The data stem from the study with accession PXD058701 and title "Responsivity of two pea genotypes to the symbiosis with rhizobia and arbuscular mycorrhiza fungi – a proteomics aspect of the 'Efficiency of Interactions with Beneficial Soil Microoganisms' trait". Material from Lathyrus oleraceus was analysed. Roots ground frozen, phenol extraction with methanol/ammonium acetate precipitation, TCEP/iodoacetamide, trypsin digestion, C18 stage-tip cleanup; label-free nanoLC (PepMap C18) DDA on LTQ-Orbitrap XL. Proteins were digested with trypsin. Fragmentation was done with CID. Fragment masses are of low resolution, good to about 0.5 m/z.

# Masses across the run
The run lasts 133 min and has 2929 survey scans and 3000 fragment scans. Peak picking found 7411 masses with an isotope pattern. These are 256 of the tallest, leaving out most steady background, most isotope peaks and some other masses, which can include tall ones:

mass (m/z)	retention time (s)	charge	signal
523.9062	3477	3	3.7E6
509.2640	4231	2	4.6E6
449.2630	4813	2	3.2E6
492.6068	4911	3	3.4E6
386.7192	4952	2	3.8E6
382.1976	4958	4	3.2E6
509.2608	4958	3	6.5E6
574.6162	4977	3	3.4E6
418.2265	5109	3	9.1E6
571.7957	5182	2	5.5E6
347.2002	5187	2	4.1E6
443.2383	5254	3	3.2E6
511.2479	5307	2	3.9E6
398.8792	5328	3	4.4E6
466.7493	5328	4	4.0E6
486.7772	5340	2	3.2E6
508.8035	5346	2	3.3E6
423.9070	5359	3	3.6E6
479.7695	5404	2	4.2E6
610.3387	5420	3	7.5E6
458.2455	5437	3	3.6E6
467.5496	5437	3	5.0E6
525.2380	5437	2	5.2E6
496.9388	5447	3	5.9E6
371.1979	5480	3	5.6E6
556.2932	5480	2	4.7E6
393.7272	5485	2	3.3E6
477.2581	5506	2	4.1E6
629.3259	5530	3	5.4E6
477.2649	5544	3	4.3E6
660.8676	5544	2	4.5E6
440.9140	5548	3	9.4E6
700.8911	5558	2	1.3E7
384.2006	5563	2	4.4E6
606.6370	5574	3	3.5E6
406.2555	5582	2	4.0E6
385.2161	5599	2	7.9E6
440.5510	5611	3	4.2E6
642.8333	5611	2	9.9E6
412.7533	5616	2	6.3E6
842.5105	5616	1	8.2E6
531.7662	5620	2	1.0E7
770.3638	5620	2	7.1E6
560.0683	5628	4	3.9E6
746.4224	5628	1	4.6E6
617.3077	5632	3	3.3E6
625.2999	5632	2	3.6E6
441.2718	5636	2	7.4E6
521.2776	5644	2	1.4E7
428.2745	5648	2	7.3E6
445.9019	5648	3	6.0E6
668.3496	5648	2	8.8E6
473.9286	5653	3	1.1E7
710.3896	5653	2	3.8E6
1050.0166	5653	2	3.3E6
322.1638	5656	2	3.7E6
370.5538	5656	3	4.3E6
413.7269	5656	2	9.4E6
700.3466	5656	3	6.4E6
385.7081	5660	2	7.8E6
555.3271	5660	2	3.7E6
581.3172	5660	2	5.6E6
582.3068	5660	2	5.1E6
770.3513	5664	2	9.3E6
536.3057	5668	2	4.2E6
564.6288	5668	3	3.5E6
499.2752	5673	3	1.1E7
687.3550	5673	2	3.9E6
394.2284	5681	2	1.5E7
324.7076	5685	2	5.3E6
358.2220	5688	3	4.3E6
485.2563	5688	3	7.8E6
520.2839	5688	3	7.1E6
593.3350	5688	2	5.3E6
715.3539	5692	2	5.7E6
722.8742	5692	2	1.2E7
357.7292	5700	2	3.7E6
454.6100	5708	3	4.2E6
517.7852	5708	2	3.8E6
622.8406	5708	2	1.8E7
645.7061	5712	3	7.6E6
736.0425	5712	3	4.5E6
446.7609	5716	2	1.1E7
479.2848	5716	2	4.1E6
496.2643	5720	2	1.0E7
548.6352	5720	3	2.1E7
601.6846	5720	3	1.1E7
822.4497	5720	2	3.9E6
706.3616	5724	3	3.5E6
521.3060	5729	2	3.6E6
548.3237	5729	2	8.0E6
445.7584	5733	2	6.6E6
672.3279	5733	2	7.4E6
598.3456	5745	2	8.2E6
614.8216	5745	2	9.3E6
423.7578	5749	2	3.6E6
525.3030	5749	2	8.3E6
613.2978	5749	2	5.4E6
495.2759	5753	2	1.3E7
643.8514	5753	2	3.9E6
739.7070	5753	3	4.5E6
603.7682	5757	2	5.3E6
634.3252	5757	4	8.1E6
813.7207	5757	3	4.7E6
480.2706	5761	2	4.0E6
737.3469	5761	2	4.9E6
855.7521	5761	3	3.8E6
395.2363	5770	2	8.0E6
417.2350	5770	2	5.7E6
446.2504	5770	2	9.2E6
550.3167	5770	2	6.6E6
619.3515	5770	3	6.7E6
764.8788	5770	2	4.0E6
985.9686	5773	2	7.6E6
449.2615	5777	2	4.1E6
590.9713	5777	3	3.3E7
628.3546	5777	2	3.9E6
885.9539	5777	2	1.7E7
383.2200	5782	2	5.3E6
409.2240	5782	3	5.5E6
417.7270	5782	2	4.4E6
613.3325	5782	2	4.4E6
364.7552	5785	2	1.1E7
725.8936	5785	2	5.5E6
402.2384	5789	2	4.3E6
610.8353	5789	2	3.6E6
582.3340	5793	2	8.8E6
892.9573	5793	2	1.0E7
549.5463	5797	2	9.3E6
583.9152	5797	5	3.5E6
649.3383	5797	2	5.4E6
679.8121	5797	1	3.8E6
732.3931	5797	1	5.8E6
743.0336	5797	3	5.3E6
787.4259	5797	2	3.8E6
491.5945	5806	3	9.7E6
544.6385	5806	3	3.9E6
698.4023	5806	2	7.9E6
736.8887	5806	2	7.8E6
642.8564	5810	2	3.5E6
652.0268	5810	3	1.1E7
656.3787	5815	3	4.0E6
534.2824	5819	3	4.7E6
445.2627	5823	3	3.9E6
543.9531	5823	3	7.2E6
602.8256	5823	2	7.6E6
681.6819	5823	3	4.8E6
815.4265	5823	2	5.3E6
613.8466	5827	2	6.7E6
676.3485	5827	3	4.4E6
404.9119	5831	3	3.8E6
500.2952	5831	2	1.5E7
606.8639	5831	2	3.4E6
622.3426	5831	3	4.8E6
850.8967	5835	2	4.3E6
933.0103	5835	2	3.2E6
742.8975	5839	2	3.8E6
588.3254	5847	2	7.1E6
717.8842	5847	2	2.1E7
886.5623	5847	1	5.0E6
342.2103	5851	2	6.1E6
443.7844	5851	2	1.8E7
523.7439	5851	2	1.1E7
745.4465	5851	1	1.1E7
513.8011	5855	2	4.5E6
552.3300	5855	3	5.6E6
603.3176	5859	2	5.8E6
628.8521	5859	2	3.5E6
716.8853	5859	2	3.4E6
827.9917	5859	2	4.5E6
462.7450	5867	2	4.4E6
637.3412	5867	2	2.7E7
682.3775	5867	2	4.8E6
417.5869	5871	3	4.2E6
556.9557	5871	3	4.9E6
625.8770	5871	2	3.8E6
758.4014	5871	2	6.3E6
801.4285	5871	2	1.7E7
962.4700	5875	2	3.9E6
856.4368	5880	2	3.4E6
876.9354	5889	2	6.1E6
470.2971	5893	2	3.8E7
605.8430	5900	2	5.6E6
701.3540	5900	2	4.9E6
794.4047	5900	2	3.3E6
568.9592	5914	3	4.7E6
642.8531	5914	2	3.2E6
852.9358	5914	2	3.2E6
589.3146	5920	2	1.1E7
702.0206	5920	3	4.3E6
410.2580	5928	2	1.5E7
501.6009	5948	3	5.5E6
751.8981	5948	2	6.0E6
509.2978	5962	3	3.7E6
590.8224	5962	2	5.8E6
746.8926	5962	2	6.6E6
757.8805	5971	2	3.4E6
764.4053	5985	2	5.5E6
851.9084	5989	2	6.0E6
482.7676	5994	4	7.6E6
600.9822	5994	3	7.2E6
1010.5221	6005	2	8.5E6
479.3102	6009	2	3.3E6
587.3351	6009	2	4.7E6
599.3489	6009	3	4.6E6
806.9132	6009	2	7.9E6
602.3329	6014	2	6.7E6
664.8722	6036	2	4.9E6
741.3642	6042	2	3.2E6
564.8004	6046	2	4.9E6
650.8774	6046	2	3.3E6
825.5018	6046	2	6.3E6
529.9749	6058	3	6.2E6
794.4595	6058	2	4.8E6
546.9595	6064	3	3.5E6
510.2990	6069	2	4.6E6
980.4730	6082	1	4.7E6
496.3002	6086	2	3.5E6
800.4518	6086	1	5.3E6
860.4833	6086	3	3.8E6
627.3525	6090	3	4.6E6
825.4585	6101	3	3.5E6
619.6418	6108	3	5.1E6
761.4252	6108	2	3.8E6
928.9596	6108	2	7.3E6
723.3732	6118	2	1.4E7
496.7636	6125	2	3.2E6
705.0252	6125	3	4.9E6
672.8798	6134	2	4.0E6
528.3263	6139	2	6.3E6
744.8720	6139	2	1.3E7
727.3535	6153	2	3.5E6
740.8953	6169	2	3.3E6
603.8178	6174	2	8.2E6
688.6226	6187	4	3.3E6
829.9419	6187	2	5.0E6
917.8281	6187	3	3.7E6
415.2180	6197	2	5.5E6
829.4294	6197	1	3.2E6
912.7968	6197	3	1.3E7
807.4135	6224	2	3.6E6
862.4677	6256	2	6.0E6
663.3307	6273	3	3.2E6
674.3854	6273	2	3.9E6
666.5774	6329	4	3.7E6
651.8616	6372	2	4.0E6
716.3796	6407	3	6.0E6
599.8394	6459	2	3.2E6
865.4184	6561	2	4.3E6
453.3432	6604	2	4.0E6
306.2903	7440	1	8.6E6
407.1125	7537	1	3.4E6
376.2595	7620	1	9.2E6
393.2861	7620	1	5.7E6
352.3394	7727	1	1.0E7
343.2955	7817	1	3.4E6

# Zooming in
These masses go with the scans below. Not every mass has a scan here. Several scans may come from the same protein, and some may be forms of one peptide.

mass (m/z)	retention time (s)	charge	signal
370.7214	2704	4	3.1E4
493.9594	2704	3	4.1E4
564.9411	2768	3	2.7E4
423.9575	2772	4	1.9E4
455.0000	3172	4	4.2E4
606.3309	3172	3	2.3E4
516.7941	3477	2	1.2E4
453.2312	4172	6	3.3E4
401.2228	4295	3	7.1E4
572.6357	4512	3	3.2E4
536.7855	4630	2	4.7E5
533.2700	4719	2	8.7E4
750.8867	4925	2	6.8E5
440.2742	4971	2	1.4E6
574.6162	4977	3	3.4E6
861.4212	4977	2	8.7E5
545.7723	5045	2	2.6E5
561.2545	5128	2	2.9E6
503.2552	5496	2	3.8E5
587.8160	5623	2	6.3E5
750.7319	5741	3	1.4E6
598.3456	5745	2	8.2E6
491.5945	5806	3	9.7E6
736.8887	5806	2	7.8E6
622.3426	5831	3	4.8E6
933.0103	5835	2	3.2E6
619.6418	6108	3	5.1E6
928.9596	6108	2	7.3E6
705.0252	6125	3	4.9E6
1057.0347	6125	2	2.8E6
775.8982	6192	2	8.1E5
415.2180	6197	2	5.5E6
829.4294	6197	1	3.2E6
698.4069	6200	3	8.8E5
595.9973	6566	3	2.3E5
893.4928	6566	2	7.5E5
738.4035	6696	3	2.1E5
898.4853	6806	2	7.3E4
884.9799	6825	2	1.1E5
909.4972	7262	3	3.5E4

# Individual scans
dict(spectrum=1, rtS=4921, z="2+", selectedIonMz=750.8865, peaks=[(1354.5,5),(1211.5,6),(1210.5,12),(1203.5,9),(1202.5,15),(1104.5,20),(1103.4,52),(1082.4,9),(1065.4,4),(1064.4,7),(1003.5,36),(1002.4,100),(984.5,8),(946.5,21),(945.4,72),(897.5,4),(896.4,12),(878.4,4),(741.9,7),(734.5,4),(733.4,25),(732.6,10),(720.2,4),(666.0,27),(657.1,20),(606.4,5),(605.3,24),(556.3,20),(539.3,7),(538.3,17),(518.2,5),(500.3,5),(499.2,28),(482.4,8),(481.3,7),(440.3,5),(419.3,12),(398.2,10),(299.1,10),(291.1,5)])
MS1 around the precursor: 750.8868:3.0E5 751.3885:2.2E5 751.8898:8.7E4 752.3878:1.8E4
Assignments: 291.1 y3 +GSK | 419.3 y4 +Q | 518.2 y5 +V | 605.3 y6 +S | 733.4 y8 +GA | 945.4 y10 +PD | 1002.4 y11 +G | 1103.4 y12 +T | 1202.5 y13 +V | 666.0 y14^2 +Q | 299.1 b3 +AVQ | 398.2 b4 +V | 499.2 b5 +T | 556.3 b6 +G | 896.4 b10 | 1082.4 b12 +SV | 1210.5 b13 +Q | 1354.5 b15 +GS | 984.5 y11-18 | 481.3 b5-18 | 482.4 b5-17 | 538.3 b6-18 | 878.4 b10-18 | 1064.4 b12-18 | 741.9 p-18^2 | 606.4 y6 iso1 | 734.5 y8 iso1 | 897.5 b10 iso1 | 946.5 y10 iso1 | 1003.5 y11 iso1 | 1065.4 b12-18 iso1 | 1104.5 y12 iso1 | 1203.5 y13 iso1 | 1211.5 b13 iso1
Proposed peptide: AVQVTGPDGASVQGSK - 99%

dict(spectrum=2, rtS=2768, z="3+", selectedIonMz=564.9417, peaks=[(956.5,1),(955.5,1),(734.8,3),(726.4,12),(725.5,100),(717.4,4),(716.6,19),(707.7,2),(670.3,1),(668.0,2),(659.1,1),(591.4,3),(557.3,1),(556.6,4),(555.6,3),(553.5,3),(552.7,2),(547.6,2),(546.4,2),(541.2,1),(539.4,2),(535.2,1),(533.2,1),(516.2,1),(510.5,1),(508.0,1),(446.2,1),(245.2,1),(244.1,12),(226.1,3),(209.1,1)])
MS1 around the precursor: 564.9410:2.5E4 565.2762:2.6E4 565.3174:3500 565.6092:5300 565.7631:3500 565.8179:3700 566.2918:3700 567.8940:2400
Assignments: 244.1 y2 +PK | 539.4 b10^2 | 668.0 b12^2 +EK | 725.5 b13^2 +D | 226.1 y2-18 | 716.6 b13-18^2
Proposed peptide: HAQGFHNVEGEKDPK - 99%

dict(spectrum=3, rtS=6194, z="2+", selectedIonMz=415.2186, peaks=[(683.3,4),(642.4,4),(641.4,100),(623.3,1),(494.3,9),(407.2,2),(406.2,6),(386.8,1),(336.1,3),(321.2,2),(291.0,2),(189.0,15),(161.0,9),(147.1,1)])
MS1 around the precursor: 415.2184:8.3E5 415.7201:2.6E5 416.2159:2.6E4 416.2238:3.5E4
Assignments: 147.1 y1 +K | 494.3 y4 +SFL | 641.4 y5 +F | 321.2 y5^2 | 189.0 b2 +GM | 336.1 b3 +F | 683.3 b6 +SFL | 623.3 y5-18 | 161.0 a2 | 406.2 p-18^2 | 642.4 y5 iso1
Proposed peptide: GMFSFLK - 99%

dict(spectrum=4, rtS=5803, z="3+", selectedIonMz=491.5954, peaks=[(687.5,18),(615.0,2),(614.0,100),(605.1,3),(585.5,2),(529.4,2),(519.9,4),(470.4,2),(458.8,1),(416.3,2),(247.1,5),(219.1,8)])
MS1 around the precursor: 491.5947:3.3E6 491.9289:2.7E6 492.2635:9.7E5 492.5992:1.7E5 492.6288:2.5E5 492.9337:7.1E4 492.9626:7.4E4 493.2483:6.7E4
Assignments: 416.3 y3 +QLR | 519.9 y9^2 | 614.0 y11^2 +GM | 247.1 b2 +VF | 605.1 y11-18^2 | 219.1 a2 | 687.5 y12^2 or y6
Proposed peptide: VFGMVHDSAIQLR - 99%

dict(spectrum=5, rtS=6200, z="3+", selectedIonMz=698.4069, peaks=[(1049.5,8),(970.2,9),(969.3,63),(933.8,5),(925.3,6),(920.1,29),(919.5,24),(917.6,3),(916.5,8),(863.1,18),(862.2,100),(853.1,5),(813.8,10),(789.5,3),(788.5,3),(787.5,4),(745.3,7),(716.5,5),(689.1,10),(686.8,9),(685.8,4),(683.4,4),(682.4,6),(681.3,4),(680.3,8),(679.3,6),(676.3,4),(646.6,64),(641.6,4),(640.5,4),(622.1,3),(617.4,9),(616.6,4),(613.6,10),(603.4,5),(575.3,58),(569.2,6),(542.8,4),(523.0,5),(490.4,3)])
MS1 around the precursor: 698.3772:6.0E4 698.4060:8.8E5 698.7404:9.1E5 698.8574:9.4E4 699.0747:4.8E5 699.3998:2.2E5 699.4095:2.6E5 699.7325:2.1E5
Assignments: 490.4 y4 | 603.4 y5 +L | 716.5 y6 +L | 787.5 y7 +A | 916.5 y8 +E | 523.0 y9^2 +K | 622.1 y11^2 +VV | 745.3 y13^2 +FV | 813.8 y14^2 +H | 862.2 y15^2 +P | 575.3 y15^3 | 919.5 y16^2 +D | 969.3 y17^2 +V | 646.6 y17^3 | 1049.5 b10 | 689.1 b13^2 +KEA | 680.3 b13-18^2 | 613.6 y16^3 or y11-17^2
Proposed peptide: GVVDPHFVVVKEALLETIK - 99%

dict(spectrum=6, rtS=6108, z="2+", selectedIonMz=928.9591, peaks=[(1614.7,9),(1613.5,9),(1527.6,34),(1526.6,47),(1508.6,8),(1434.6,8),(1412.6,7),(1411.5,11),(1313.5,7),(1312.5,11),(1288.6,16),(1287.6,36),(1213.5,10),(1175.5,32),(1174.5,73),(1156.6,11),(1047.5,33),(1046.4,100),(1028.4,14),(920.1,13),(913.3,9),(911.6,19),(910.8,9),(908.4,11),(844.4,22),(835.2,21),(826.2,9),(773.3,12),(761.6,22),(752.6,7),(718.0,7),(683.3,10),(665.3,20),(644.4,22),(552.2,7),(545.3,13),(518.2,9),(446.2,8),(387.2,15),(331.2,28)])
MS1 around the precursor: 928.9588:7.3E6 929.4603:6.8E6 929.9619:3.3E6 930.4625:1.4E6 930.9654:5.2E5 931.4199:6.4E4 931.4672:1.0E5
Compared with scan 3, the neutral mass is about 1027.48 Da heavier. Recurring here: that scan's b6. Moved by the same mass, divided by the ion's charge: that scan's y1 to 1174.5 (y11 here), y5^2 to 835.2 (y15^2 here).
Assignments: 331.2 y3 +SPK | 446.2 y4 +D | 545.3 y5 +V | 773.3 y7 +EV | 844.4 y8 +A | 1046.4 y10 +DS | 1174.5 y11 +K | 1287.6 y12 +L | 1434.6 y13 +F | 718.0 y13^2 | 761.6 y14^2 +S | 835.2 y15^2 +F | 683.3 b6 | 1213.5 b11 | 1312.5 b12 +V | 1411.5 b13 +V | 1526.6 b14 +D | 913.3 y9-18 | 1028.4 y10-18 | 1156.6 y11-18 | 752.6 y14-18^2 | 552.2 b5-18 | 665.3 b6-18 | 908.4 b8-18 | 1508.6 b14-18 | 644.4 y6 or y12^2 | 920.1 p-18^2 | 1047.5 y10 iso1 | 1175.5 y11 iso1 | 1288.6 y12 iso1 | 1313.5 b12 iso1 | 1412.6 b13 iso1 | 1527.6 b14 iso1
Proposed peptide: GMFSFLKDSAEVVDSPK - 99%

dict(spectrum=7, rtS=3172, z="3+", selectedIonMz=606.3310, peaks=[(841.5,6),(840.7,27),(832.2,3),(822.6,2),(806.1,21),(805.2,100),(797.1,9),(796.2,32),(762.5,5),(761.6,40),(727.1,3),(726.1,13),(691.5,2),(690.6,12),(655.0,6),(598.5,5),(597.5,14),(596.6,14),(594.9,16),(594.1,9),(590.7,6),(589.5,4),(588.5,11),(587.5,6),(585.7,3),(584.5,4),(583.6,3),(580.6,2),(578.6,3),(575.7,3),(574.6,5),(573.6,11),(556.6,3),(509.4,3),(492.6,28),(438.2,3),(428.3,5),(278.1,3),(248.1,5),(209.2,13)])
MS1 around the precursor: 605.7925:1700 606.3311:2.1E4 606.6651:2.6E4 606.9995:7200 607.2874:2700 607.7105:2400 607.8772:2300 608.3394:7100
Assignments: 428.3 y4 | 584.5 y5 +R | 492.6 y9^2 | 655.0 y12^2 +VPE | 690.6 y13^2 +A | 726.1 y14^2 +A | 761.6 y15^2 +A | 805.2 y16^2 +S | 840.7 y17^2 +A | 209.2 b2 +HA | 438.2 b5 +SAA | 596.6 y11-18^2 | 796.2 y16-18^2 | 278.1 b3-18
Proposed peptide: HASAAAVPESSKPRPGVR - 99%

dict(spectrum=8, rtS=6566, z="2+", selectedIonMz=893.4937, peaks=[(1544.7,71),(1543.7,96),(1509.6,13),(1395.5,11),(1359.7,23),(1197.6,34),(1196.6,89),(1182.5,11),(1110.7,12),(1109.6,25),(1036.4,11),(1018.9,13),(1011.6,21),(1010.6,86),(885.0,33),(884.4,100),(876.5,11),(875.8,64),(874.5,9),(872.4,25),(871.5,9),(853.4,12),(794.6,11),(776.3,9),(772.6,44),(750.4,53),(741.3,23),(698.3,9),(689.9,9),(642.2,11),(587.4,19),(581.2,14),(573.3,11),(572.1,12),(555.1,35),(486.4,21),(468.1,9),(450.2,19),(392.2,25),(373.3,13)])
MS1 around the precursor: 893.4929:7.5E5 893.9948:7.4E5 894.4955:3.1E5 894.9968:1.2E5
Assignments: 373.3 y3 +ILK | 486.4 y4 +I | 587.4 y5 +T | 750.4 y6 +Y | 1010.6 y8 +LF | 1109.6 y9 +V | 555.1 y9^2 | 1196.6 y10 +S | 1359.7 y11 +Y | 1543.7 y13 +PS | 772.6 y13^2 | 776.3 b7 | 1036.4 b9 +LF | 572.1 b5-18 | 871.5 b8-18 | 872.4 b8-17 | 1182.5 b10-17 | 884.4 p-18^2 | 1011.6 y8 iso1 | 1110.7 y9 iso1 | 1197.6 y10 iso1 | 1544.7 y13 iso1
Proposed peptide: QNPSYSVLFYTIILK - 99%

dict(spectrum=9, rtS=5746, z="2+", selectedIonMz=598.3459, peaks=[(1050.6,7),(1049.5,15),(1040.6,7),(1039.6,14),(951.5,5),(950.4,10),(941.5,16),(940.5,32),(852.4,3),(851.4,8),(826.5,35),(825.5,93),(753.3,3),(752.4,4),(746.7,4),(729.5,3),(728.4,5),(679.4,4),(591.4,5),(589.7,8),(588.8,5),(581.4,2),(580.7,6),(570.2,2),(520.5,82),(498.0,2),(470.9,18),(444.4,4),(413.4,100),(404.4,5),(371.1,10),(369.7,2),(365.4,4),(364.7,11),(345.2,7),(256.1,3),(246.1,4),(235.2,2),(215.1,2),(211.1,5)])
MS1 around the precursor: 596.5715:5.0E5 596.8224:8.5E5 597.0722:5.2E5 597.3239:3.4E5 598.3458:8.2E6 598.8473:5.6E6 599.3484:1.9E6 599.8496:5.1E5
Against scan 5, the neutral mass is about 897.52 Da lighter. Recurring here: that scan's b10. Moved by the same mass, divided by the ion's charge: that scan's y14^2 to 364.7 (y6^2 here), y15^2 to 413.4 (y7^2 here), y16^2 to 470.9 (y8^2 here), y17^2 to 520.5 (y9^2 here).
Assignments: 246.1 y2 +VK | 345.2 y3 +V | 444.4 y4 +V | 591.4 y5 +F | 728.4 y6 +H | 364.7 y6^2 | 825.5 y7 +P | 413.4 y7^2 | 940.5 y8 +D | 470.9 y8^2 | 1039.6 y9 +V | 520.5 y9^2 | 256.1 b3 +GVV | 371.1 b4 +D | 752.4 b7 +PHF | 851.4 b8 +V | 950.4 b9 +V | 1049.5 b10 +V | 729.5 y6 iso1 | 826.5 y7 iso1 | 852.4 b8 iso1 | 941.5 y8 iso1 | 951.5 b9 iso1 | 1040.6 y9 iso1 | 1050.6 b10 iso1
Proposed peptide: GVVDPHFVVVK - 99%

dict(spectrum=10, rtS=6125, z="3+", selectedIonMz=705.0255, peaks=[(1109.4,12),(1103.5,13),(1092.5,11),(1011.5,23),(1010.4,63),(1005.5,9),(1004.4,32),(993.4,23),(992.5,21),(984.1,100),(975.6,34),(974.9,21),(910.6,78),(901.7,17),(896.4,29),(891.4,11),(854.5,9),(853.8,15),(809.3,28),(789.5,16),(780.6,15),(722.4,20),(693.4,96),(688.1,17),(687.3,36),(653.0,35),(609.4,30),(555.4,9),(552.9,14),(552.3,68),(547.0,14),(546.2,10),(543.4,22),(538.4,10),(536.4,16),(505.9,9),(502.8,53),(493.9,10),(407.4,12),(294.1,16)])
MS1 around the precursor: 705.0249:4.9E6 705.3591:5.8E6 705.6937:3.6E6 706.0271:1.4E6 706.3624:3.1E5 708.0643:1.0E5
Assignments: 294.1 y2 +FK | 407.4 y3 +L | 536.4 y4 +E | 722.4 y5 +W | 809.3 y6 +S | 896.4 y7 +S | 1010.4 y8 +N | 505.9 y8^2 | 1109.4 y9 +V | 555.4 y9^2 | 891.4 b8 | 1004.4 b9 +L | 502.8 b9^2 | 1103.5 b10 +V | 552.3 b10^2 | 609.4 b11^2 +N | 653.0 b12^2 +S | 789.5 b14^2 +SW | 853.8 b15^2 +E | 910.6 b16^2 +L | 984.1 b17^2 +F | 992.5 y8-18 | 993.4 y8-17 | 1092.5 y9-17 | 493.9 b9-18^2 | 543.4 b10-18^2 | 687.3 b13-18^2 | 546.2 b5-17 or y9-18^2 | 1005.5 b9 iso1 | 1011.5 y8 iso1
Proposed peptide: GFTEKQEALVNSSWELFK - 99%

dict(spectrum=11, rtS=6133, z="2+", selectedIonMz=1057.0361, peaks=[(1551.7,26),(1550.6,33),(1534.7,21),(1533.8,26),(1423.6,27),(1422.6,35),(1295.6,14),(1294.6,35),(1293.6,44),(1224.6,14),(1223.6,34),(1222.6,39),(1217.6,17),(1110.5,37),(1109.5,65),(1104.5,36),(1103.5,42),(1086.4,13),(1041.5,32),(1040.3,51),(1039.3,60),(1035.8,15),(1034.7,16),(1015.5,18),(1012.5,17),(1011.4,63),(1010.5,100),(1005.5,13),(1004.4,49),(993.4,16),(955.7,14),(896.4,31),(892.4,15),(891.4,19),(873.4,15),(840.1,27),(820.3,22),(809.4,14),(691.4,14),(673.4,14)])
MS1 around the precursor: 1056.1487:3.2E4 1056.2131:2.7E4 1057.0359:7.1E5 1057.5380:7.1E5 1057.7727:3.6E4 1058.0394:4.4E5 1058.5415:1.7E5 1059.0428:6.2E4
The same neutral mass as scan 10, at another charge and at about the same time. Shared peaks include scan 10's b8, b9, b10, y6, y7, y8 and y9.
Assignments: 809.4 y6 | 896.4 y7 +S | 1010.5 y8 +N | 1109.5 y9 +V | 1222.6 y10 +L | 1293.6 y11 +A | 1422.6 y12 +E | 1550.6 y13 +Q | 840.1 y14^2 +K | 691.4 b6 | 820.3 b7 +E | 891.4 b8 +A | 1004.4 b9 +L | 1103.5 b10 +V | 1217.6 b11 +N | 993.4 y8-17 | 873.4 b8-18 | 1086.4 b10-17 | 1005.5 b9 iso1 | 1011.4 y8 iso1 | 1104.5 b10 iso1 | 1110.5 y9 iso1 | 1223.6 y10 iso1 | 1294.6 y11 iso1 | 1423.6 y12 iso1 | 1551.7 y13 iso1
Proposed peptide: GFTEKQEALVNSSWELFK - 99%

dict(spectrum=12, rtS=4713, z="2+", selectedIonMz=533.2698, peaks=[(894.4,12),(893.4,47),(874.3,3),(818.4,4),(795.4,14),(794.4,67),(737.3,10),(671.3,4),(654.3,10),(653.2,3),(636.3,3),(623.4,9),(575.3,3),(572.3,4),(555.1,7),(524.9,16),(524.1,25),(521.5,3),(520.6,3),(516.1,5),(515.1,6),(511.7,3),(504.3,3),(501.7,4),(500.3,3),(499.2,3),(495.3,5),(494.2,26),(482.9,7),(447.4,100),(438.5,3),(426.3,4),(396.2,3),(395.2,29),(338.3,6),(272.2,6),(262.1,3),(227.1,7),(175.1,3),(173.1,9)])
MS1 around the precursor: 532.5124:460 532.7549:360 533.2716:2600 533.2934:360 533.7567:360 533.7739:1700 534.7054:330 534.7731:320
Assignments: 175.1 y1 +R | 338.3 y2 +Y | 395.2 y3 +G | 494.2 y4 +V | 623.4 y5 +E | 737.3 y6 +N | 794.4 y7 +G | 893.4 y8 +V | 447.4 y8^2 | 173.1 b2 +TA | 272.2 b3 +V | 572.3 b6 +GNE | 671.3 b7 +V | 555.1 b6-17 | 654.3 b7-17 | 874.3 b9-17 | 524.1 p-18^2 | 396.2 y3 iso1 | 495.3 y4 iso1 | 795.4 y7 iso1 | 894.4 y8 iso1
Proposed peptide: TAVGNEVGYR - 99%

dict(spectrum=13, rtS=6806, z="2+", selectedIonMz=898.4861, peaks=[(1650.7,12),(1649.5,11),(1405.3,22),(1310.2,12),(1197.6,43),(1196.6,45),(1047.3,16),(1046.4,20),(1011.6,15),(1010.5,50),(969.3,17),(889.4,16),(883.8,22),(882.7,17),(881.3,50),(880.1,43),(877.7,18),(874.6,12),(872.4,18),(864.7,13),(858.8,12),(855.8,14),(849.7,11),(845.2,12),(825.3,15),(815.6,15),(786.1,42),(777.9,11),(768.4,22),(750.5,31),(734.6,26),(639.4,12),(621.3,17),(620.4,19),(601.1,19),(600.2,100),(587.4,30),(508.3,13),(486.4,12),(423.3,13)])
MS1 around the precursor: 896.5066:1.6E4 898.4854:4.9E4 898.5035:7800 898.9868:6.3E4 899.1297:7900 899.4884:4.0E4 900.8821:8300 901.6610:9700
Assignments: 486.4 y4 | 587.4 y5 +T | 750.5 y6 +Y | 1010.5 y8 +LF | 1196.6 y10 +SV | 600.2 b5 | 1046.4 b9 | 768.4 b7-18 | 881.3 b8-18 | 786.1 y13^2 or b7 | 889.4 p-18^2 | 601.1 b5 iso1 | 1011.6 y8 iso1 | 1047.3 b9 iso1
Proposed peptide: [Gln->pyro-Glu]-QNPNYSVLFYTIILK - 90%

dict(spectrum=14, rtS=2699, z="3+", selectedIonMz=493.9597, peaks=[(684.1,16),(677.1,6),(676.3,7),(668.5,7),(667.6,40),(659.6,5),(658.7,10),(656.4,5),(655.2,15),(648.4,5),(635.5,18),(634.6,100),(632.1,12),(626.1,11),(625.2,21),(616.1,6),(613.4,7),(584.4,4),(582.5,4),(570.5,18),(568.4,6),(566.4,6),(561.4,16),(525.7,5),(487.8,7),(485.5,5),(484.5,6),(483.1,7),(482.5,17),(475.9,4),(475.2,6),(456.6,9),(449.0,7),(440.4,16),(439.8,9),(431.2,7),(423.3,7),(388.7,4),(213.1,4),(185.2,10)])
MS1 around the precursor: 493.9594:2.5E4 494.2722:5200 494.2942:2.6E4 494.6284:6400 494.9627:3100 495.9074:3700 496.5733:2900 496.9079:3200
Assignments: 431.2 y4 | 568.4 y5 +H | 655.2 y6 +S | 570.5 y10^2 | 634.6 y11^2 +K | 684.1 y12^2 +V | 213.1 b2 +LV | 584.4 b5 +KKD | 582.5 b10^2 | 632.1 b11^2 +V | 667.6 b12^2 +A | 561.4 y10-18^2 | 566.4 b5-18 | 658.7 b12-18^2 | 185.2 a2 | 456.6 y12^3 or b8^2 | 656.4 y6 iso1
Proposed peptide: LVKKDQLSHNVAK - 99%

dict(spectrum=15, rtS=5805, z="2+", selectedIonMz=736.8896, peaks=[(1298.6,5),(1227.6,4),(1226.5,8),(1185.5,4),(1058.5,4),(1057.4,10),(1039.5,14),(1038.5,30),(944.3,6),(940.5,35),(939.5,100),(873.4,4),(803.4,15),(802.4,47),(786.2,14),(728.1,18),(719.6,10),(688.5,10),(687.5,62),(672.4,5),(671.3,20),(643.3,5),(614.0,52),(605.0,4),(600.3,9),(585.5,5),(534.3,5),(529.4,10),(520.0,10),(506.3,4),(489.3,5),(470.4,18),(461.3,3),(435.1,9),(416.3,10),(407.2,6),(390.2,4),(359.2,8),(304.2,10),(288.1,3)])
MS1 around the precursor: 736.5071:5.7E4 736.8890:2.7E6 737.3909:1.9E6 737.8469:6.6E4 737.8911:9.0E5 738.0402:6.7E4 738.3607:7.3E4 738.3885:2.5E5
The same neutral mass as scan 4, at another charge and at about the same time. The peaks in common include that scan's y3, y9^2 and y11^2.
Assignments: 288.1 y2 +LR | 416.3 y3 +Q | 529.4 y4 +I | 600.3 y5 +A | 802.4 y7 +DS | 939.5 y8 +H | 470.4 y8^2 | 1038.5 y9 +V | 520.0 y9^2 | 585.5 y10^2 +M | 1226.5 y11 +G | 614.0 y11^2 | 304.2 b3 +VFG | 435.1 b4 +M | 534.3 b5 +V | 671.3 b6 +H | 786.2 b7 +D | 873.4 b8 +S | 944.3 b9 +A | 1057.4 b10 +I | 1185.5 b11 +Q | 1298.6 b12 +L | 461.3 y8-18^2 | 407.2 a4 | 506.3 a5 | 643.3 a6 | 687.5 y6 or y12^2 | 728.1 p-18^2 | 672.4 b6 iso1 | 803.4 y7 iso1 | 940.5 y8 iso1 | 1039.5 y9 iso1 | 1058.5 b10 iso1 | 1227.6 y11 iso1
Proposed peptide: VFGMVHDSAIQLR - 99%

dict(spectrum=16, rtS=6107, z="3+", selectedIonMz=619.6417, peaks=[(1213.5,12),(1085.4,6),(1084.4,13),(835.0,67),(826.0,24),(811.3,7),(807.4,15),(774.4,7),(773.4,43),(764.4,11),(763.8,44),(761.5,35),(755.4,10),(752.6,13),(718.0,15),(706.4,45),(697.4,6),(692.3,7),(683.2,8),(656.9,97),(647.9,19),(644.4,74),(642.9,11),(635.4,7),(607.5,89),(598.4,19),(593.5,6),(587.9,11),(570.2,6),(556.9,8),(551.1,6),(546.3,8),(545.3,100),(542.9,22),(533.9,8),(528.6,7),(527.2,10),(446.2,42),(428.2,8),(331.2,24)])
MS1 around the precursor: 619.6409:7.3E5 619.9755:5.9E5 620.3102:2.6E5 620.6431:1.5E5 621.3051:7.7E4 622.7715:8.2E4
The same neutral mass as scan 6, in a different charge state and at about the same time. Recurring here: scan 6's b11, y3, y4, y5, y7, y13^2, y14^2 and y15^2.
Assignments: 331.2 y3 +SPK | 446.2 y4 +D | 545.3 y5 +V | 644.4 y6 +V | 773.4 y7 +E | 587.9 y11^2 | 718.0 y13^2 +FL | 761.5 y14^2 +S | 835.0 y15^2 +F | 570.2 b5 | 683.2 b6 +L | 1084.4 b10 | 542.9 b10^2 | 1213.5 b11 +E | 607.5 b11^2 | 656.9 b12^2 +V | 706.4 b13^2 +V | 763.8 b14^2 +D | 807.4 b15^2 +S | 428.2 y4-18 | 527.2 y5-18 | 635.4 y12-18^2 | 752.6 y14-18^2 | 826.0 y15-18^2 | 533.9 b10-18^2 | 598.4 b11-18^2 | 647.9 b12-18^2 | 697.4 b13-18^2 | 546.3 y5 iso1 | 774.4 y7 iso1 | 1085.4 b10 iso1
Proposed peptide: GMFSFLKDSAEVVDSPK - 99%

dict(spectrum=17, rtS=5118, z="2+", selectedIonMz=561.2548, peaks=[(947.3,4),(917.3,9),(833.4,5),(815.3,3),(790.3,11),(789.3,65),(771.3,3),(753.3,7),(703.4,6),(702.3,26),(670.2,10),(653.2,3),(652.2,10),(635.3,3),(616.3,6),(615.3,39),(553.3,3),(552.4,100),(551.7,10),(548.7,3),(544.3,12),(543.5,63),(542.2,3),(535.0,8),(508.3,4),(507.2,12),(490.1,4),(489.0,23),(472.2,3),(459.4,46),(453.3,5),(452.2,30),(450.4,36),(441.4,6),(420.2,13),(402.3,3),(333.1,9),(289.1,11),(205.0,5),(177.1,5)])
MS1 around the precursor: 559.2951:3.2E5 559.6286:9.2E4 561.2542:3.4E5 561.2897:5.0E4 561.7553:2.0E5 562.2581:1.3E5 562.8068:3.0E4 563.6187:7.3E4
Assignments: 289.1 y2 +NR | 452.2 y3 +Y | 615.3 y4 +Y | 702.3 y5 +S | 789.3 y6 +S | 917.3 y7 +Q | 459.4 y7^2 | 205.0 b2 +GF | 333.1 b3 +Q | 420.2 b4 +S | 507.2 b5 +S | 670.2 b6 +Y | 833.4 b7 +Y | 947.3 b8 +N | 771.3 y6-18 | 450.4 y7-18^2 | 402.3 b4-18 | 652.2 b6-18 | 815.3 b7-18 | 177.1 a2 | 552.4 p-18^2 | 453.3 y3 iso1 | 508.3 b5 iso1 | 616.3 y4 iso1 | 703.4 y5 iso1 | 790.3 y6 iso1
Proposed peptide: GFQSSYYNR - 99%

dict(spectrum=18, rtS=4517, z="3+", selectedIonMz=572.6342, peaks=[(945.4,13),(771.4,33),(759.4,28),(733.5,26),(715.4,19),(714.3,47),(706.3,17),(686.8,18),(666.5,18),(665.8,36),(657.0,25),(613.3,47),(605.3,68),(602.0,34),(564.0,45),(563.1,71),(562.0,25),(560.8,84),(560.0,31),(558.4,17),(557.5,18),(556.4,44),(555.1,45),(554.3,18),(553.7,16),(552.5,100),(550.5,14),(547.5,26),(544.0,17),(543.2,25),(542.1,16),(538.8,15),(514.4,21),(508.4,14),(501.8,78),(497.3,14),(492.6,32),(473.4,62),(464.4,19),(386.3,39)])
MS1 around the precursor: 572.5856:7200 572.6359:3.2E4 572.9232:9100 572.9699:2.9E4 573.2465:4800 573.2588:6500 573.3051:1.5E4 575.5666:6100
Relative to scan 1, this peptide measures about 215.12 Da heavier. Recurring here: scan 1's y6, y8, y10 and y14^2. Moved by the same mass: scan 1's b3 to 514.4 (b5 here), b4 to 613.3 (b6 here), b5 to 714.3 (b7 here), b6 to 771.4 (b8 here).
Assignments: 605.3 y6 | 733.5 y8 +GA | 945.4 y10 +PD | 473.4 y10^2 | 501.8 y11^2 +G | 552.5 y12^2 +T | 602.0 y13^2 +V | 665.8 y14^2 +Q | 514.4 b5 | 613.3 b6 +V | 714.3 b7 +T | 771.4 b8 +G | 492.6 b10^2 +PD | 556.4 b12^2 +GA | 464.4 y10-18^2 | 657.0 y14-18^2 | 497.3 b5-17 | 547.5 b12-18^2 | 386.3 b4 or b8^2
Proposed peptide: SKAVQVTGPDGASVQGSK - 90%

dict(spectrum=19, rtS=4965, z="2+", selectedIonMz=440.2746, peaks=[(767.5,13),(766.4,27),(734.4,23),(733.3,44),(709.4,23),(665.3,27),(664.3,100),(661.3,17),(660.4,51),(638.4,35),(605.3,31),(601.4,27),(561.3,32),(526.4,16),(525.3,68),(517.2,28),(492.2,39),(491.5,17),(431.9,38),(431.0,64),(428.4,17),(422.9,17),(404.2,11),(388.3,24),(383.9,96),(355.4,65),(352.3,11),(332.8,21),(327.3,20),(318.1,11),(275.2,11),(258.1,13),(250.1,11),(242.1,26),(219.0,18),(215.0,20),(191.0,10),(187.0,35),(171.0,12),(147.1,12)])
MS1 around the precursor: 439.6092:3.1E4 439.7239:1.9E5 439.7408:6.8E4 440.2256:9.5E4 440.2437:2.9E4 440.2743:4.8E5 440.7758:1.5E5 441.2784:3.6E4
Assignments: 147.1 y1 +K | 275.2 y2 +Q | 388.3 y3 +I | 525.3 y4 +H | 638.4 y5 +I | 709.4 y6 +A | 355.4 y6^2 | 766.4 y7 +G | 383.9 y7^2 | 171.0 b2 +LG | 242.1 b3 +A | 492.2 b5 +IH | 605.3 b6 +I | 733.3 b7 +Q | 258.1 y2-17 | 431.0 p-18^2 | 526.4 y4 iso1 | 734.4 b7 iso1 | 767.5 y7 iso1
Proposed peptide: LGAIHIQK - 99%

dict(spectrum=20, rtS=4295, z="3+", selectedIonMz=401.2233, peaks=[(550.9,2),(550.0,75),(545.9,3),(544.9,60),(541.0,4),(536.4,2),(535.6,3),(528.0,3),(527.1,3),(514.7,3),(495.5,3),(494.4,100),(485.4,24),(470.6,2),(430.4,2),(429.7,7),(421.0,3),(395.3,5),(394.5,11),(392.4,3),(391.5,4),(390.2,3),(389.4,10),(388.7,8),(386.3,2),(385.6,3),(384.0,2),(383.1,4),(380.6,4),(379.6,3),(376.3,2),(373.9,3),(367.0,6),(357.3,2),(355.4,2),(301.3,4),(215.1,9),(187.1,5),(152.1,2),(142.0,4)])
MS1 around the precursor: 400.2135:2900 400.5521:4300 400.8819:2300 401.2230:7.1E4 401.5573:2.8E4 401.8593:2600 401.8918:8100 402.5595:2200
Assignments: 494.4 y8^2 | 544.9 y9^2 +T | 215.1 b2 +LT | 485.4 y8-18^2
Proposed peptide: LTEQEANKLR - 95%

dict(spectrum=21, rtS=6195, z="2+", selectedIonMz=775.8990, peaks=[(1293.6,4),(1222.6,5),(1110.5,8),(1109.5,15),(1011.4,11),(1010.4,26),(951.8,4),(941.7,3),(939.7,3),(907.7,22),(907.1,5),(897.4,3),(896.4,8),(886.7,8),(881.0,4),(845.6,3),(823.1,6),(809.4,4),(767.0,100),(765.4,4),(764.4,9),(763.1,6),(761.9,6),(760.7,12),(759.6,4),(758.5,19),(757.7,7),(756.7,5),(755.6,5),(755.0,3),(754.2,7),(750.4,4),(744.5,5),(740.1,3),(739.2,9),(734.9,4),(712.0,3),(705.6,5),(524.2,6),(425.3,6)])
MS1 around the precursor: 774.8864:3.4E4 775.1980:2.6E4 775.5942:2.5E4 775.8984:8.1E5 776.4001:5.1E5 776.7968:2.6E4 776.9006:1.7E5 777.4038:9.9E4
Against scan 10, this peptide measures about 562.27 Da lighter. Recurring here: that scan's y6, y7, y8 and y9.
Assignments: 809.4 y6 | 896.4 y7 +S | 1010.4 y8 +N | 1109.5 y9 +V | 1222.6 y10 +L | 1293.6 y11 +A | 712.0 y12^2 +E | 425.3 b4-17 | 524.2 b5-17 | 767.0 p-18^2 | 897.4 y7 iso1 | 1011.4 y8 iso1 | 1110.5 y9 iso1
Proposed peptide: QEALVNSSWELFK - 99%

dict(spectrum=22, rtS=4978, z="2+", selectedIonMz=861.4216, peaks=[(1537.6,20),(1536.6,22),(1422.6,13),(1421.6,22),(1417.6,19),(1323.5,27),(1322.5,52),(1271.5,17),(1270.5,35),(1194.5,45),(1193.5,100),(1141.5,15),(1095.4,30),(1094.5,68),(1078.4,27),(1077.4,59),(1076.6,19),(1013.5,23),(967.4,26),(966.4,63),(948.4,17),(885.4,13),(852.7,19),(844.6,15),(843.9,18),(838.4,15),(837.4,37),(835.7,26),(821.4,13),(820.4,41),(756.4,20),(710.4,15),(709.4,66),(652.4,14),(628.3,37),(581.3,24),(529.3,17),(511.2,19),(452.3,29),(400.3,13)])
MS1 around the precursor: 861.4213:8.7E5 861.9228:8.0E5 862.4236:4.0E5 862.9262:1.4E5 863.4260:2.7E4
Assignments: 452.3 y4 | 581.3 y5 +E | 652.4 y6 +A | 709.4 y7 +G | 837.4 y8 +Q | 966.4 y9 +E | 1094.5 y10 +Q | 1193.5 y11 +V | 1322.5 y12 +E | 1421.6 y13 +V | 1536.6 y14 +D | 400.3 b4 | 529.3 b5 +E | 628.3 b6 +V | 756.4 b7 +Q | 885.4 b8 +E | 1013.5 b9 +Q | 1141.5 b11 +GA | 1270.5 b12 +E | 1417.6 b13 +F | 948.4 y9-18 | 1077.4 y10-17 | 511.2 b5-18 | 852.7 p-18^2 | 710.4 y7 iso1 | 838.4 y8 iso1 | 967.4 y9 iso1 | 1078.4 y10-17 iso1 | 1095.4 y10 iso1 | 1194.5 y11 iso1 | 1271.5 b12 iso1 | 1323.5 y12 iso1 | 1422.6 y13 iso1 | 1537.6 y14 iso1
Proposed peptide: GKDVEVQEQGAEFSAK - 99%

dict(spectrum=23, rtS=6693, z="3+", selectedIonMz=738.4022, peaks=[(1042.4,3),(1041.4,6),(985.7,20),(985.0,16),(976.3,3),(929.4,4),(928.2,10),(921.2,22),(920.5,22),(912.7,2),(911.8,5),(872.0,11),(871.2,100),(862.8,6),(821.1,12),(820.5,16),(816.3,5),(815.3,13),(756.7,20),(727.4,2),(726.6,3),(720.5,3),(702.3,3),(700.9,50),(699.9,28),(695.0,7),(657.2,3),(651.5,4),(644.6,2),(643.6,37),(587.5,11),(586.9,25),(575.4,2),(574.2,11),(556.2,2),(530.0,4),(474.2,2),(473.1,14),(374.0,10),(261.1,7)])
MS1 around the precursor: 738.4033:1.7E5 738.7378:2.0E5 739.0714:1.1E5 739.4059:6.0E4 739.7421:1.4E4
Assignments: 574.2 y5 | 586.9 y11^2 | 643.6 y12^2 +L | 699.9 y13^2 +L | 756.7 y14^2 +I | 871.2 y16^2 +TQ | 920.5 y17^2 +V | 985.0 y18^2 +E | 700.9 y19^3 +M | 374.0 b3 +[Acetyl]-AME | 473.1 b4 +V | 702.3 b6 +TQ | 815.3 b7 +I | 928.2 b8 +L | 1041.4 b9 +L | 820.5 y15^2 or b15^2 | 474.2 b4 iso1 | 575.4 y5 iso1 | 816.3 b7 iso1 | 1042.4 b9 iso1
Proposed peptide: [Acetyl]-AMEVTQILLNAQAVDASLRK - 90%

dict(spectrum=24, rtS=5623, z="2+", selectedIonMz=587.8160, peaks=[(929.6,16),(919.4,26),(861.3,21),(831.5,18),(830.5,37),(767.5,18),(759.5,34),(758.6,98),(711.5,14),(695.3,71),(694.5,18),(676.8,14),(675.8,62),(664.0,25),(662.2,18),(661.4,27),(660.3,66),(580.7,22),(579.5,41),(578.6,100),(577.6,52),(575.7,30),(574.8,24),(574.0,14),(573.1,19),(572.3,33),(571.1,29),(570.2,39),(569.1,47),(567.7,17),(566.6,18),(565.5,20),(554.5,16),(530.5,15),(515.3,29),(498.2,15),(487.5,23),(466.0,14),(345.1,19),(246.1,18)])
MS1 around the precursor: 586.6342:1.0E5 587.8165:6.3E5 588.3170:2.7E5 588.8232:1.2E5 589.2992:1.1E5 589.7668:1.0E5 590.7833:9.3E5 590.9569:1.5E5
Assignments: 660.3 y6 | 759.5 y7 +V | 830.5 y8 +A | 929.6 y9 +V | 246.1 b2 +MN | 345.1 b3 +V | 515.3 b5 +AV | 498.2 b5-17 | 578.6 p-18^2 | 661.4 y6 iso1 | 831.5 y8 iso1
Proposed peptide: MNVAVAQNLSK - 90%

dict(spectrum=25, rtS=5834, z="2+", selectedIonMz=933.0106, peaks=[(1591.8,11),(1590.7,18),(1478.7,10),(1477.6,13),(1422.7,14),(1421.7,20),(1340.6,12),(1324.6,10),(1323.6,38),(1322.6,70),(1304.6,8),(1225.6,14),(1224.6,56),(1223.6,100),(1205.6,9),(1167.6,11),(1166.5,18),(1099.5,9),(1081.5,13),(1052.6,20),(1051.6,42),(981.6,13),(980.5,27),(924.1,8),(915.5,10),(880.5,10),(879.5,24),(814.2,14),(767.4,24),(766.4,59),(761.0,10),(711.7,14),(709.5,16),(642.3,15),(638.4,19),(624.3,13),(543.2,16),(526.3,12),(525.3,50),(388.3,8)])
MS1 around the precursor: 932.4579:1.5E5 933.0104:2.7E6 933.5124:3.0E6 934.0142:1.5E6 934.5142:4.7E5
Relative to scan 19, the neutral mass is about 985.47 Da heavier. The peaks in common include scan 19's y3, y4, y5, y6 and y7. Shifted by that mass: scan 19's b5 to 1477.6 (b16 here), b6 to 1590.7 (b17 here).
Assignments: 388.3 y3 +IQK | 525.3 y4 +H | 638.4 y5 +I | 709.5 y6 +A | 766.4 y7 +G | 879.5 y8 +L | 980.5 y9 +T | 1051.6 y10 +A | 1166.5 y11 +D | 1223.6 y12 +G | 1322.6 y13 +V | 1421.7 y14 +V | 711.7 y14^2 | 761.0 y15^2 +V | 543.2 b6 | 642.3 b7 +V | 814.2 b9 +GD | 1099.5 b12 +ATL | 1340.6 b15 +GAI | 1477.6 b16 +H | 1590.7 b17 +I | 1205.6 y12-18 | 624.3 b7-18 | 1081.5 b12-18 | 924.1 p-18^2 | 526.3 y4 iso1 | 767.4 y7 iso1 | 880.5 y8 iso1 | 981.6 y9 iso1 | 1052.6 y10 iso1 | 1167.6 y11 iso1 | 1224.6 y12 iso1 | 1323.6 y13 iso1 | 1422.7 y14 iso1 | 1478.7 b16 iso1 | 1591.8 b17 iso1
Proposed peptide: ASGEVVVGDATLGAIHIQK - 99%

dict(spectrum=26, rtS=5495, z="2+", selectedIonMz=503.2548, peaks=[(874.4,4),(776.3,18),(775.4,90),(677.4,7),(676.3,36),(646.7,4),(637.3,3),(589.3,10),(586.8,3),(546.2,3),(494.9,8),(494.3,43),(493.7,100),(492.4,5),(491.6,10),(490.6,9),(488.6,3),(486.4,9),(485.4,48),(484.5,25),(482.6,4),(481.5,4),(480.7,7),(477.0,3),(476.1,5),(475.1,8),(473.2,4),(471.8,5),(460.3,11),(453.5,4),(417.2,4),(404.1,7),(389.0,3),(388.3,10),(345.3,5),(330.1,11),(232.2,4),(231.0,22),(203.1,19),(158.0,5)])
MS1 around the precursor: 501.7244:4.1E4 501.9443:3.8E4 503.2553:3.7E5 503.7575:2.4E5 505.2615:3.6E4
Assignments: 345.3 y3 +IGR | 460.3 y4 +D | 589.3 y5 +E | 676.3 y6 +S | 775.4 y7 +V | 388.3 y7^2 | 874.4 y8 +V | 231.0 b2 +MV | 330.1 b3 +V | 417.2 b4 +S | 546.2 b5 +E | 158.0 y1-17 | 203.1 a2 | 494.3 p-18^2 | 677.4 y6 iso1 | 776.3 y7 iso1
Proposed peptide: MVVSEDIGR - 99%

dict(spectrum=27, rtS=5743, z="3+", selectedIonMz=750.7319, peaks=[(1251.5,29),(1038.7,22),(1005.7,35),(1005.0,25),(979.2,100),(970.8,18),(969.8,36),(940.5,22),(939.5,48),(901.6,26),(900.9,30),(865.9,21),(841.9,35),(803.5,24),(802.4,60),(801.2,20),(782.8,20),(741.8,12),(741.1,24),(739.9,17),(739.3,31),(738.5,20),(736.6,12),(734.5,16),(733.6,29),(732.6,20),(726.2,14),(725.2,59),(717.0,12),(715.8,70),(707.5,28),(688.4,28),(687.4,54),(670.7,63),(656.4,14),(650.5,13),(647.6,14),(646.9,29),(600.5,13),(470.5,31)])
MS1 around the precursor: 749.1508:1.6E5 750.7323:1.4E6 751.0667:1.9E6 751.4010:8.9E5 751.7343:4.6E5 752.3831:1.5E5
Relative to scan 15, the neutral mass is about 777.41 Da heavier. The peaks in common include scan 15's y5, y7, y8 and y8^2.
Assignments: 600.5 y5 | 687.4 y6 +S | 802.4 y7 +D | 939.5 y8 +H | 470.5 y8^2 | 801.2 y14^2 | 865.9 y15^2 +E | 900.9 y16^2 +A | 969.8 y17^2 +H | 646.9 y17^3 | 1005.0 y18^2 +A | 670.7 y18^3 | 650.5 b6 | 656.4 b12^2 | 725.2 b13^2 +H | 782.8 b14^2 +D | 647.6 b12-18^2 | 1038.7 y9 or b19^2 | 688.4 y6 iso1 | 803.5 y7 iso1 | 940.5 y8 iso1
Proposed peptide: LQAHAEKVFGMVHDSAIQLR - 99%

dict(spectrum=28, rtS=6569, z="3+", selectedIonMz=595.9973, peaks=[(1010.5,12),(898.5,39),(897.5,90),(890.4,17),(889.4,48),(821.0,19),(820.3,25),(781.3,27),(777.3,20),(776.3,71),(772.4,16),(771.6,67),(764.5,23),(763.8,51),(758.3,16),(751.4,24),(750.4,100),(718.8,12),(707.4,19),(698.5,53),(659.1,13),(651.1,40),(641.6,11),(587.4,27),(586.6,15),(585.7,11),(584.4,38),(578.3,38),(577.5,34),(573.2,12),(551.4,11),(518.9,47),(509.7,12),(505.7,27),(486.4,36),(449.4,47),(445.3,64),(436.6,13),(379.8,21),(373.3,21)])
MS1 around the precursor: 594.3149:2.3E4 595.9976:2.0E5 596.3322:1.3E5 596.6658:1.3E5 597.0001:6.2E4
The same neutral mass as scan 8, at another charge and at about the same time. Shared peaks include scan 8's b7, y3, y4, y5, y6 and y8.
Assignments: 373.3 y3 +ILK | 486.4 y4 +I | 587.4 y5 +T | 750.4 y6 +Y | 897.5 y7 +F | 449.4 y7^2 | 1010.5 y8 +L | 505.7 y8^2 | 776.3 b7 | 889.4 b8 +L | 445.3 b8^2 | 518.9 b9^2 +F | 651.1 b11^2 +YT | 707.4 b12^2 +I | 763.8 b13^2 +I | 573.2 b5-17 | 379.8 b7-18^2 | 509.7 b9-18^2 | 698.5 b12-18^2 | 751.4 y6 iso1 | 777.3 b7 iso1 | 890.4 b8 iso1 | 898.5 y7 iso1
Proposed peptide: QNPSYSVLFYTIILK - 99%

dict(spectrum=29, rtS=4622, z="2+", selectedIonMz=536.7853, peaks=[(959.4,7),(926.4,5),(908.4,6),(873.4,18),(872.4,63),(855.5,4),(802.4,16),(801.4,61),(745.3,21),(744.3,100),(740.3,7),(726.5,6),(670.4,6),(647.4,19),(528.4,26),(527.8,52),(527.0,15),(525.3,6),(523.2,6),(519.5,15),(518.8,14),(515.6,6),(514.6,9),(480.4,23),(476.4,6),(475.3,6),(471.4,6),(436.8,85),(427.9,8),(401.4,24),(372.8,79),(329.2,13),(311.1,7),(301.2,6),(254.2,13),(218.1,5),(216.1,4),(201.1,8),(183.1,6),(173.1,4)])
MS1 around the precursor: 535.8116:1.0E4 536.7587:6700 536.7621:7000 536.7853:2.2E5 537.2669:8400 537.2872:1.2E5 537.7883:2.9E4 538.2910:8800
Assignments: 218.1 y2 +AK | 647.4 y6 | 744.3 y7 +P | 372.8 y7^2 | 872.4 y8 +Q | 436.8 y8^2 | 959.4 y9 +S | 480.4 y9^2 | 201.1 b2 +LS | 329.2 b3 +Q | 740.3 b7 | 926.4 b9 +DA | 726.5 y7-18 | 471.4 y9-18^2 | 183.1 b2-18 | 311.1 b3-18 | 908.4 b9-18 | 173.1 a2 | 301.2 a3 | 527.8 p-18^2 | 745.3 y7 iso1 | 873.4 y8 iso1
Proposed peptide: LSQPEKGDAK - 99%

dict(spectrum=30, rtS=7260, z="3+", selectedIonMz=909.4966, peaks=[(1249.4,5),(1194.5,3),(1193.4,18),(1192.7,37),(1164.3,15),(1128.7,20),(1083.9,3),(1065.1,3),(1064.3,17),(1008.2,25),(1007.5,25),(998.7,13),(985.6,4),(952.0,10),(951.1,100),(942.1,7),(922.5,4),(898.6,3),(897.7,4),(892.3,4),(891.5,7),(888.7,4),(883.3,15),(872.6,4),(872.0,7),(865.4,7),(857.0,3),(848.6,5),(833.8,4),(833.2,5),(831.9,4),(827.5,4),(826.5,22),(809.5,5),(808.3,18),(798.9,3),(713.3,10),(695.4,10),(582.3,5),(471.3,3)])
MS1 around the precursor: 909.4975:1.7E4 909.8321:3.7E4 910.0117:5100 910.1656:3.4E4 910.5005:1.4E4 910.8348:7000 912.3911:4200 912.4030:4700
Assignments: 872.0 y15^2 | 922.5 y16^2 +T | 951.1 y17^2 +G | 1007.5 y18^2 +I | 1064.3 y19^2 +I | 1128.7 y20^2 +E | 1192.7 y22^2 +GA | 1249.4 y23^2 +L | 471.3 b6 | 713.3 b8 +EI | 826.5 b9 +I | 883.3 b10 +G | 998.7 y18-18^2 | 695.4 b8-18 | 808.3 b9-18 | 865.4 b10-18 | 1164.3 y21^2 or b23^2 | 827.5 b9 iso1
Proposed peptide: GTALGAEIIGTFVLVYTVFSATDPKR - 90%

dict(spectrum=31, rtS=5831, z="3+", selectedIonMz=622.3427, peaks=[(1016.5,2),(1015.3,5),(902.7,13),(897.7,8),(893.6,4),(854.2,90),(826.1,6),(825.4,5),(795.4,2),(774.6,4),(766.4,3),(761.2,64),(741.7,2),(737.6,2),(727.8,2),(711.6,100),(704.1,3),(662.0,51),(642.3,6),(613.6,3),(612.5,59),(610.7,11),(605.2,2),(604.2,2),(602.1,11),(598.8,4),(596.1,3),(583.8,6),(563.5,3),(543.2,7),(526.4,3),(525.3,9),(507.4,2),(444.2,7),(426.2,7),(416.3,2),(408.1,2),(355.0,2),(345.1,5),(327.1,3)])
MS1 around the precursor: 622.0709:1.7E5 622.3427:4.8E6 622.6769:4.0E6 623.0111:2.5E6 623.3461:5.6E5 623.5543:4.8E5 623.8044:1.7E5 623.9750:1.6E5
The same neutral mass as scan 25, in a different charge state and at about the same time. The peaks in common include scan 25's b6, b7, y4, y7, y14^2 and y15^2.
Assignments: 525.3 y4 | 766.4 y7 +GAI | 583.8 y11^2 | 612.5 y12^2 +G | 662.0 y13^2 +V | 711.6 y14^2 +V | 761.2 y15^2 +V | 825.4 y16^2 +E | 854.2 y17^2 +G | 897.7 y18^2 +S | 345.1 b4 | 444.2 b5 +V | 543.2 b6 +V | 642.3 b7 +V | 327.1 b4-18 | 426.2 b5-18
Proposed peptide: ASGEVVVGDATLGAIHIQK - 99%

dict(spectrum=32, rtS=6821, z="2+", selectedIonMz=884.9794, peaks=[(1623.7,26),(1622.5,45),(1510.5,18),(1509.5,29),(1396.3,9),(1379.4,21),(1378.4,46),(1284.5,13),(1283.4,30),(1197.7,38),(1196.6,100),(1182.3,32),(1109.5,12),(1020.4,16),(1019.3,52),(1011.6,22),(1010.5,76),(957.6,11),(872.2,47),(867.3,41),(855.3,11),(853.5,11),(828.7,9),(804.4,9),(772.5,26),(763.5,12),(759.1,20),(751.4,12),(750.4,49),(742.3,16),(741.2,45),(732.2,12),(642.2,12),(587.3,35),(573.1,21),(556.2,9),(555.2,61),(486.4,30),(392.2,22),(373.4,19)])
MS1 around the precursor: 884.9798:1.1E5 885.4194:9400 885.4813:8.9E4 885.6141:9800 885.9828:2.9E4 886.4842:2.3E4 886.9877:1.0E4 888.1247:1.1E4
Compared with scan 28, this peptide measures about 17.03 Da lighter. The peaks in common include scan 28's y3, y4, y5, y6 and y8. Moved by the same mass: that scan's b7 to 759.1, b8 to 872.2.
Assignments: 373.4 y3 +ILK | 486.4 y4 +I | 587.3 y5 +T | 750.4 y6 +Y | 1010.5 y8 +LF | 1109.5 y9 +V | 1196.6 y10 +S | 772.5 y13^2 +PSY | 573.1 b5 | 759.1 b7 +SV | 872.2 b8 +L | 1019.3 b9 +F | 1182.3 b10 +Y | 1283.4 b11 +T | 1396.3 b12 +I | 1509.5 b13 +I | 1622.5 b14 +L | 732.2 y6-18 | 763.5 y13-18^2 | 392.2 b4-18 | 642.2 b6-18 | 741.2 b7-18 | 855.3 b8-17 | 555.2 y9^2 or b5-18 | 742.3 b7-18 iso1 | 751.4 y6 iso1 | 1011.6 y8 iso1 | 1020.4 b9 iso1 | 1197.7 y10 iso1 | 1284.5 b11 iso1 | 1510.5 b13 iso1 | 1623.7 b14 iso1
Proposed peptide: [Gln->pyro-Glu]-QNPSYSVLFYTIILK - 99%

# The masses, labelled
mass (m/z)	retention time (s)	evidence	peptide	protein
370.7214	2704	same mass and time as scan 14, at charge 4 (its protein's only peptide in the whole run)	LVKKDQLSHNVAK	cytochrome-b5 reductase (A0A9D4XYP2) (rests on one peptide)
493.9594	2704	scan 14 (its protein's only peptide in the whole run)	LVKKDQLSHNVAK	cytochrome-b5 reductase (A0A9D4XYP2) (rests on one peptide)
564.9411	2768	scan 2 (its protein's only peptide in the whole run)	HAQGFHNVEGEKDPK	Phosphoglycerate mutase-like protein 1 (A0A9D4WK57) (rests on one peptide)
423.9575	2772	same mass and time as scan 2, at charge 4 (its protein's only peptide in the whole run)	HAQGFHNVEGEKDPK	Phosphoglycerate mutase-like protein 1 (A0A9D4WK57) (rests on one peptide)
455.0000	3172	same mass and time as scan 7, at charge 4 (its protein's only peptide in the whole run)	HASAAAVPESSKPRPGVR	Protein METHYLENE BLUE SENSITIVITY 1 (A0A9D5B342) (rests on one peptide)
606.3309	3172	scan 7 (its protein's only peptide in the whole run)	HASAAAVPESSKPRPGVR	Protein METHYLENE BLUE SENSITIVITY 1 (A0A9D5B342) (rests on one peptide)
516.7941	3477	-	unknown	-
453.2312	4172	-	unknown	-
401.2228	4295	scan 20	LTEQEANKLR	Acyl-coenzyme A oxidase (A0A9D5BAB3)
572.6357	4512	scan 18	SKAVQVTGPDGASVQGSK	Uncharacterized protein (A0A9D4VQJ5)
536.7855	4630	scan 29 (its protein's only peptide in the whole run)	LSQPEKGDAK	Gag-pro-like protein (A0A9D4Y9Q7) (rests on one peptide)
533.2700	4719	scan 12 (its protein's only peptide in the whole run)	TAVGNEVGYR	Primary amine oxidase (Q43077) (rests on one peptide)
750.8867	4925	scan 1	AVQVTGPDGASVQGSK	Uncharacterized protein (A0A9D4VQJ5)
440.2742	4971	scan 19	LGAIHIQK	Leghemoglobin Lb120-1 (O80405)
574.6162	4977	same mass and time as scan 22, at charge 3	GKDVEVQEQGAEFSAK	PIP2-2
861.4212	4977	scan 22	GKDVEVQEQGAEFSAK	PIP2-2
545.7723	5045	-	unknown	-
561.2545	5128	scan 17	GFQSSYYNR	PIP2-2
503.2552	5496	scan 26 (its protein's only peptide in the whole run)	MVVSEDIGR	Complex III subunit II (A0A9D4VI25) (rests on one peptide)
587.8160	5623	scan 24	MNVAVAQNLSK	Acyl-coenzyme A oxidase (A0A9D5BAB3)
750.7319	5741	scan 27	LQAHAEKVFGMVHDSAIQLR	Leghemoglobin Lb120-1 (O80405)
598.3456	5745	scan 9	GVVDPHFVVVK	Leghemoglobin Lb120-1 (O80405)
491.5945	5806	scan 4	VFGMVHDSAIQLR	Leghemoglobin Lb120-1 (O80405)
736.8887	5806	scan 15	VFGMVHDSAIQLR	Leghemoglobin Lb120-1 (O80405)
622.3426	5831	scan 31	ASGEVVVGDATLGAIHIQK	Leghemoglobin Lb120-1 (O80405)
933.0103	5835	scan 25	ASGEVVVGDATLGAIHIQK	Leghemoglobin Lb120-1 (O80405)
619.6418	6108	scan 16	GMFSFLKDSAEVVDSPK	Leghemoglobin Lb120-1 (O80405)
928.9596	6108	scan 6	GMFSFLKDSAEVVDSPK	Leghemoglobin Lb120-1 (O80405)
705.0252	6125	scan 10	GFTEKQEALVNSSWELFK	Leghemoglobin Lb120-1 (O80405)
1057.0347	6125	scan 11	GFTEKQEALVNSSWELFK	Leghemoglobin Lb120-1 (O80405)
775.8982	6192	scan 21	QEALVNSSWELFK	Leghemoglobin Lb120-1 (O80405)
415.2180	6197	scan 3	GMFSFLK	Leghemoglobin Lb120-1 (O80405)
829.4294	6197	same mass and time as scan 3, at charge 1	GMFSFLK	Leghemoglobin Lb120-1 (O80405)
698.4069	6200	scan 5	GVVDPHFVVVKEALLETIK	Leghemoglobin Lb120-1 (O80405)
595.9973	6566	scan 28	QNPSYSVLFYTIILK	Leghemoglobin Lb120-1 (O80405)
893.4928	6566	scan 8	QNPSYSVLFYTIILK	Leghemoglobin Lb120-1 (O80405)
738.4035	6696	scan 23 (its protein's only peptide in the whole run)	[Acetyl]-AMEVTQILLNAQAVDASLRK	Importin subunit beta-1 (A0A9D4ZUS0) (rests on one peptide)
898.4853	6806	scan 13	[Gln->pyro-Glu]-QNPNYSVLFYTIILK	a variant or close relative of Leghemoglobin Lb120-1 (O80405)
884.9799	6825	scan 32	[Gln->pyro-Glu]-QNPSYSVLFYTIILK	Leghemoglobin Lb120-1 (O80405)
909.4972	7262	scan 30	GTALGAEIIGTFVLVYTVFSATDPKR	PIP2-2

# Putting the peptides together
- Scans 1 and 18: 2 peptides of Uncharacterized protein (KIW84_073946, A0A9D4VQJ5). These scans cover residues 63-80 of its 207 residues.
- Scans 3, 4, 5, 6, 8, 9, 10, 11, 13, 15, 16, 19, 21, 25, 27, 28, 31 and 32: 12 peptides of Leghemoglobin Lb120-1 (O80405) or of its close relatives.
- Scans 17, 22 and 30: 3 peptides of Aquaporin PIP2-7 (PIP2-2, W0M6C5). These scans cover residues 2-17, 147-155 and 170-195 of its 287 residues.
- Scans 20 and 24: 2 peptides of Acyl-coenzyme A oxidase (KIW84_025163, A0A9D5BAB3). These scans cover residues 81-90 and 494-504 of its 664 residues.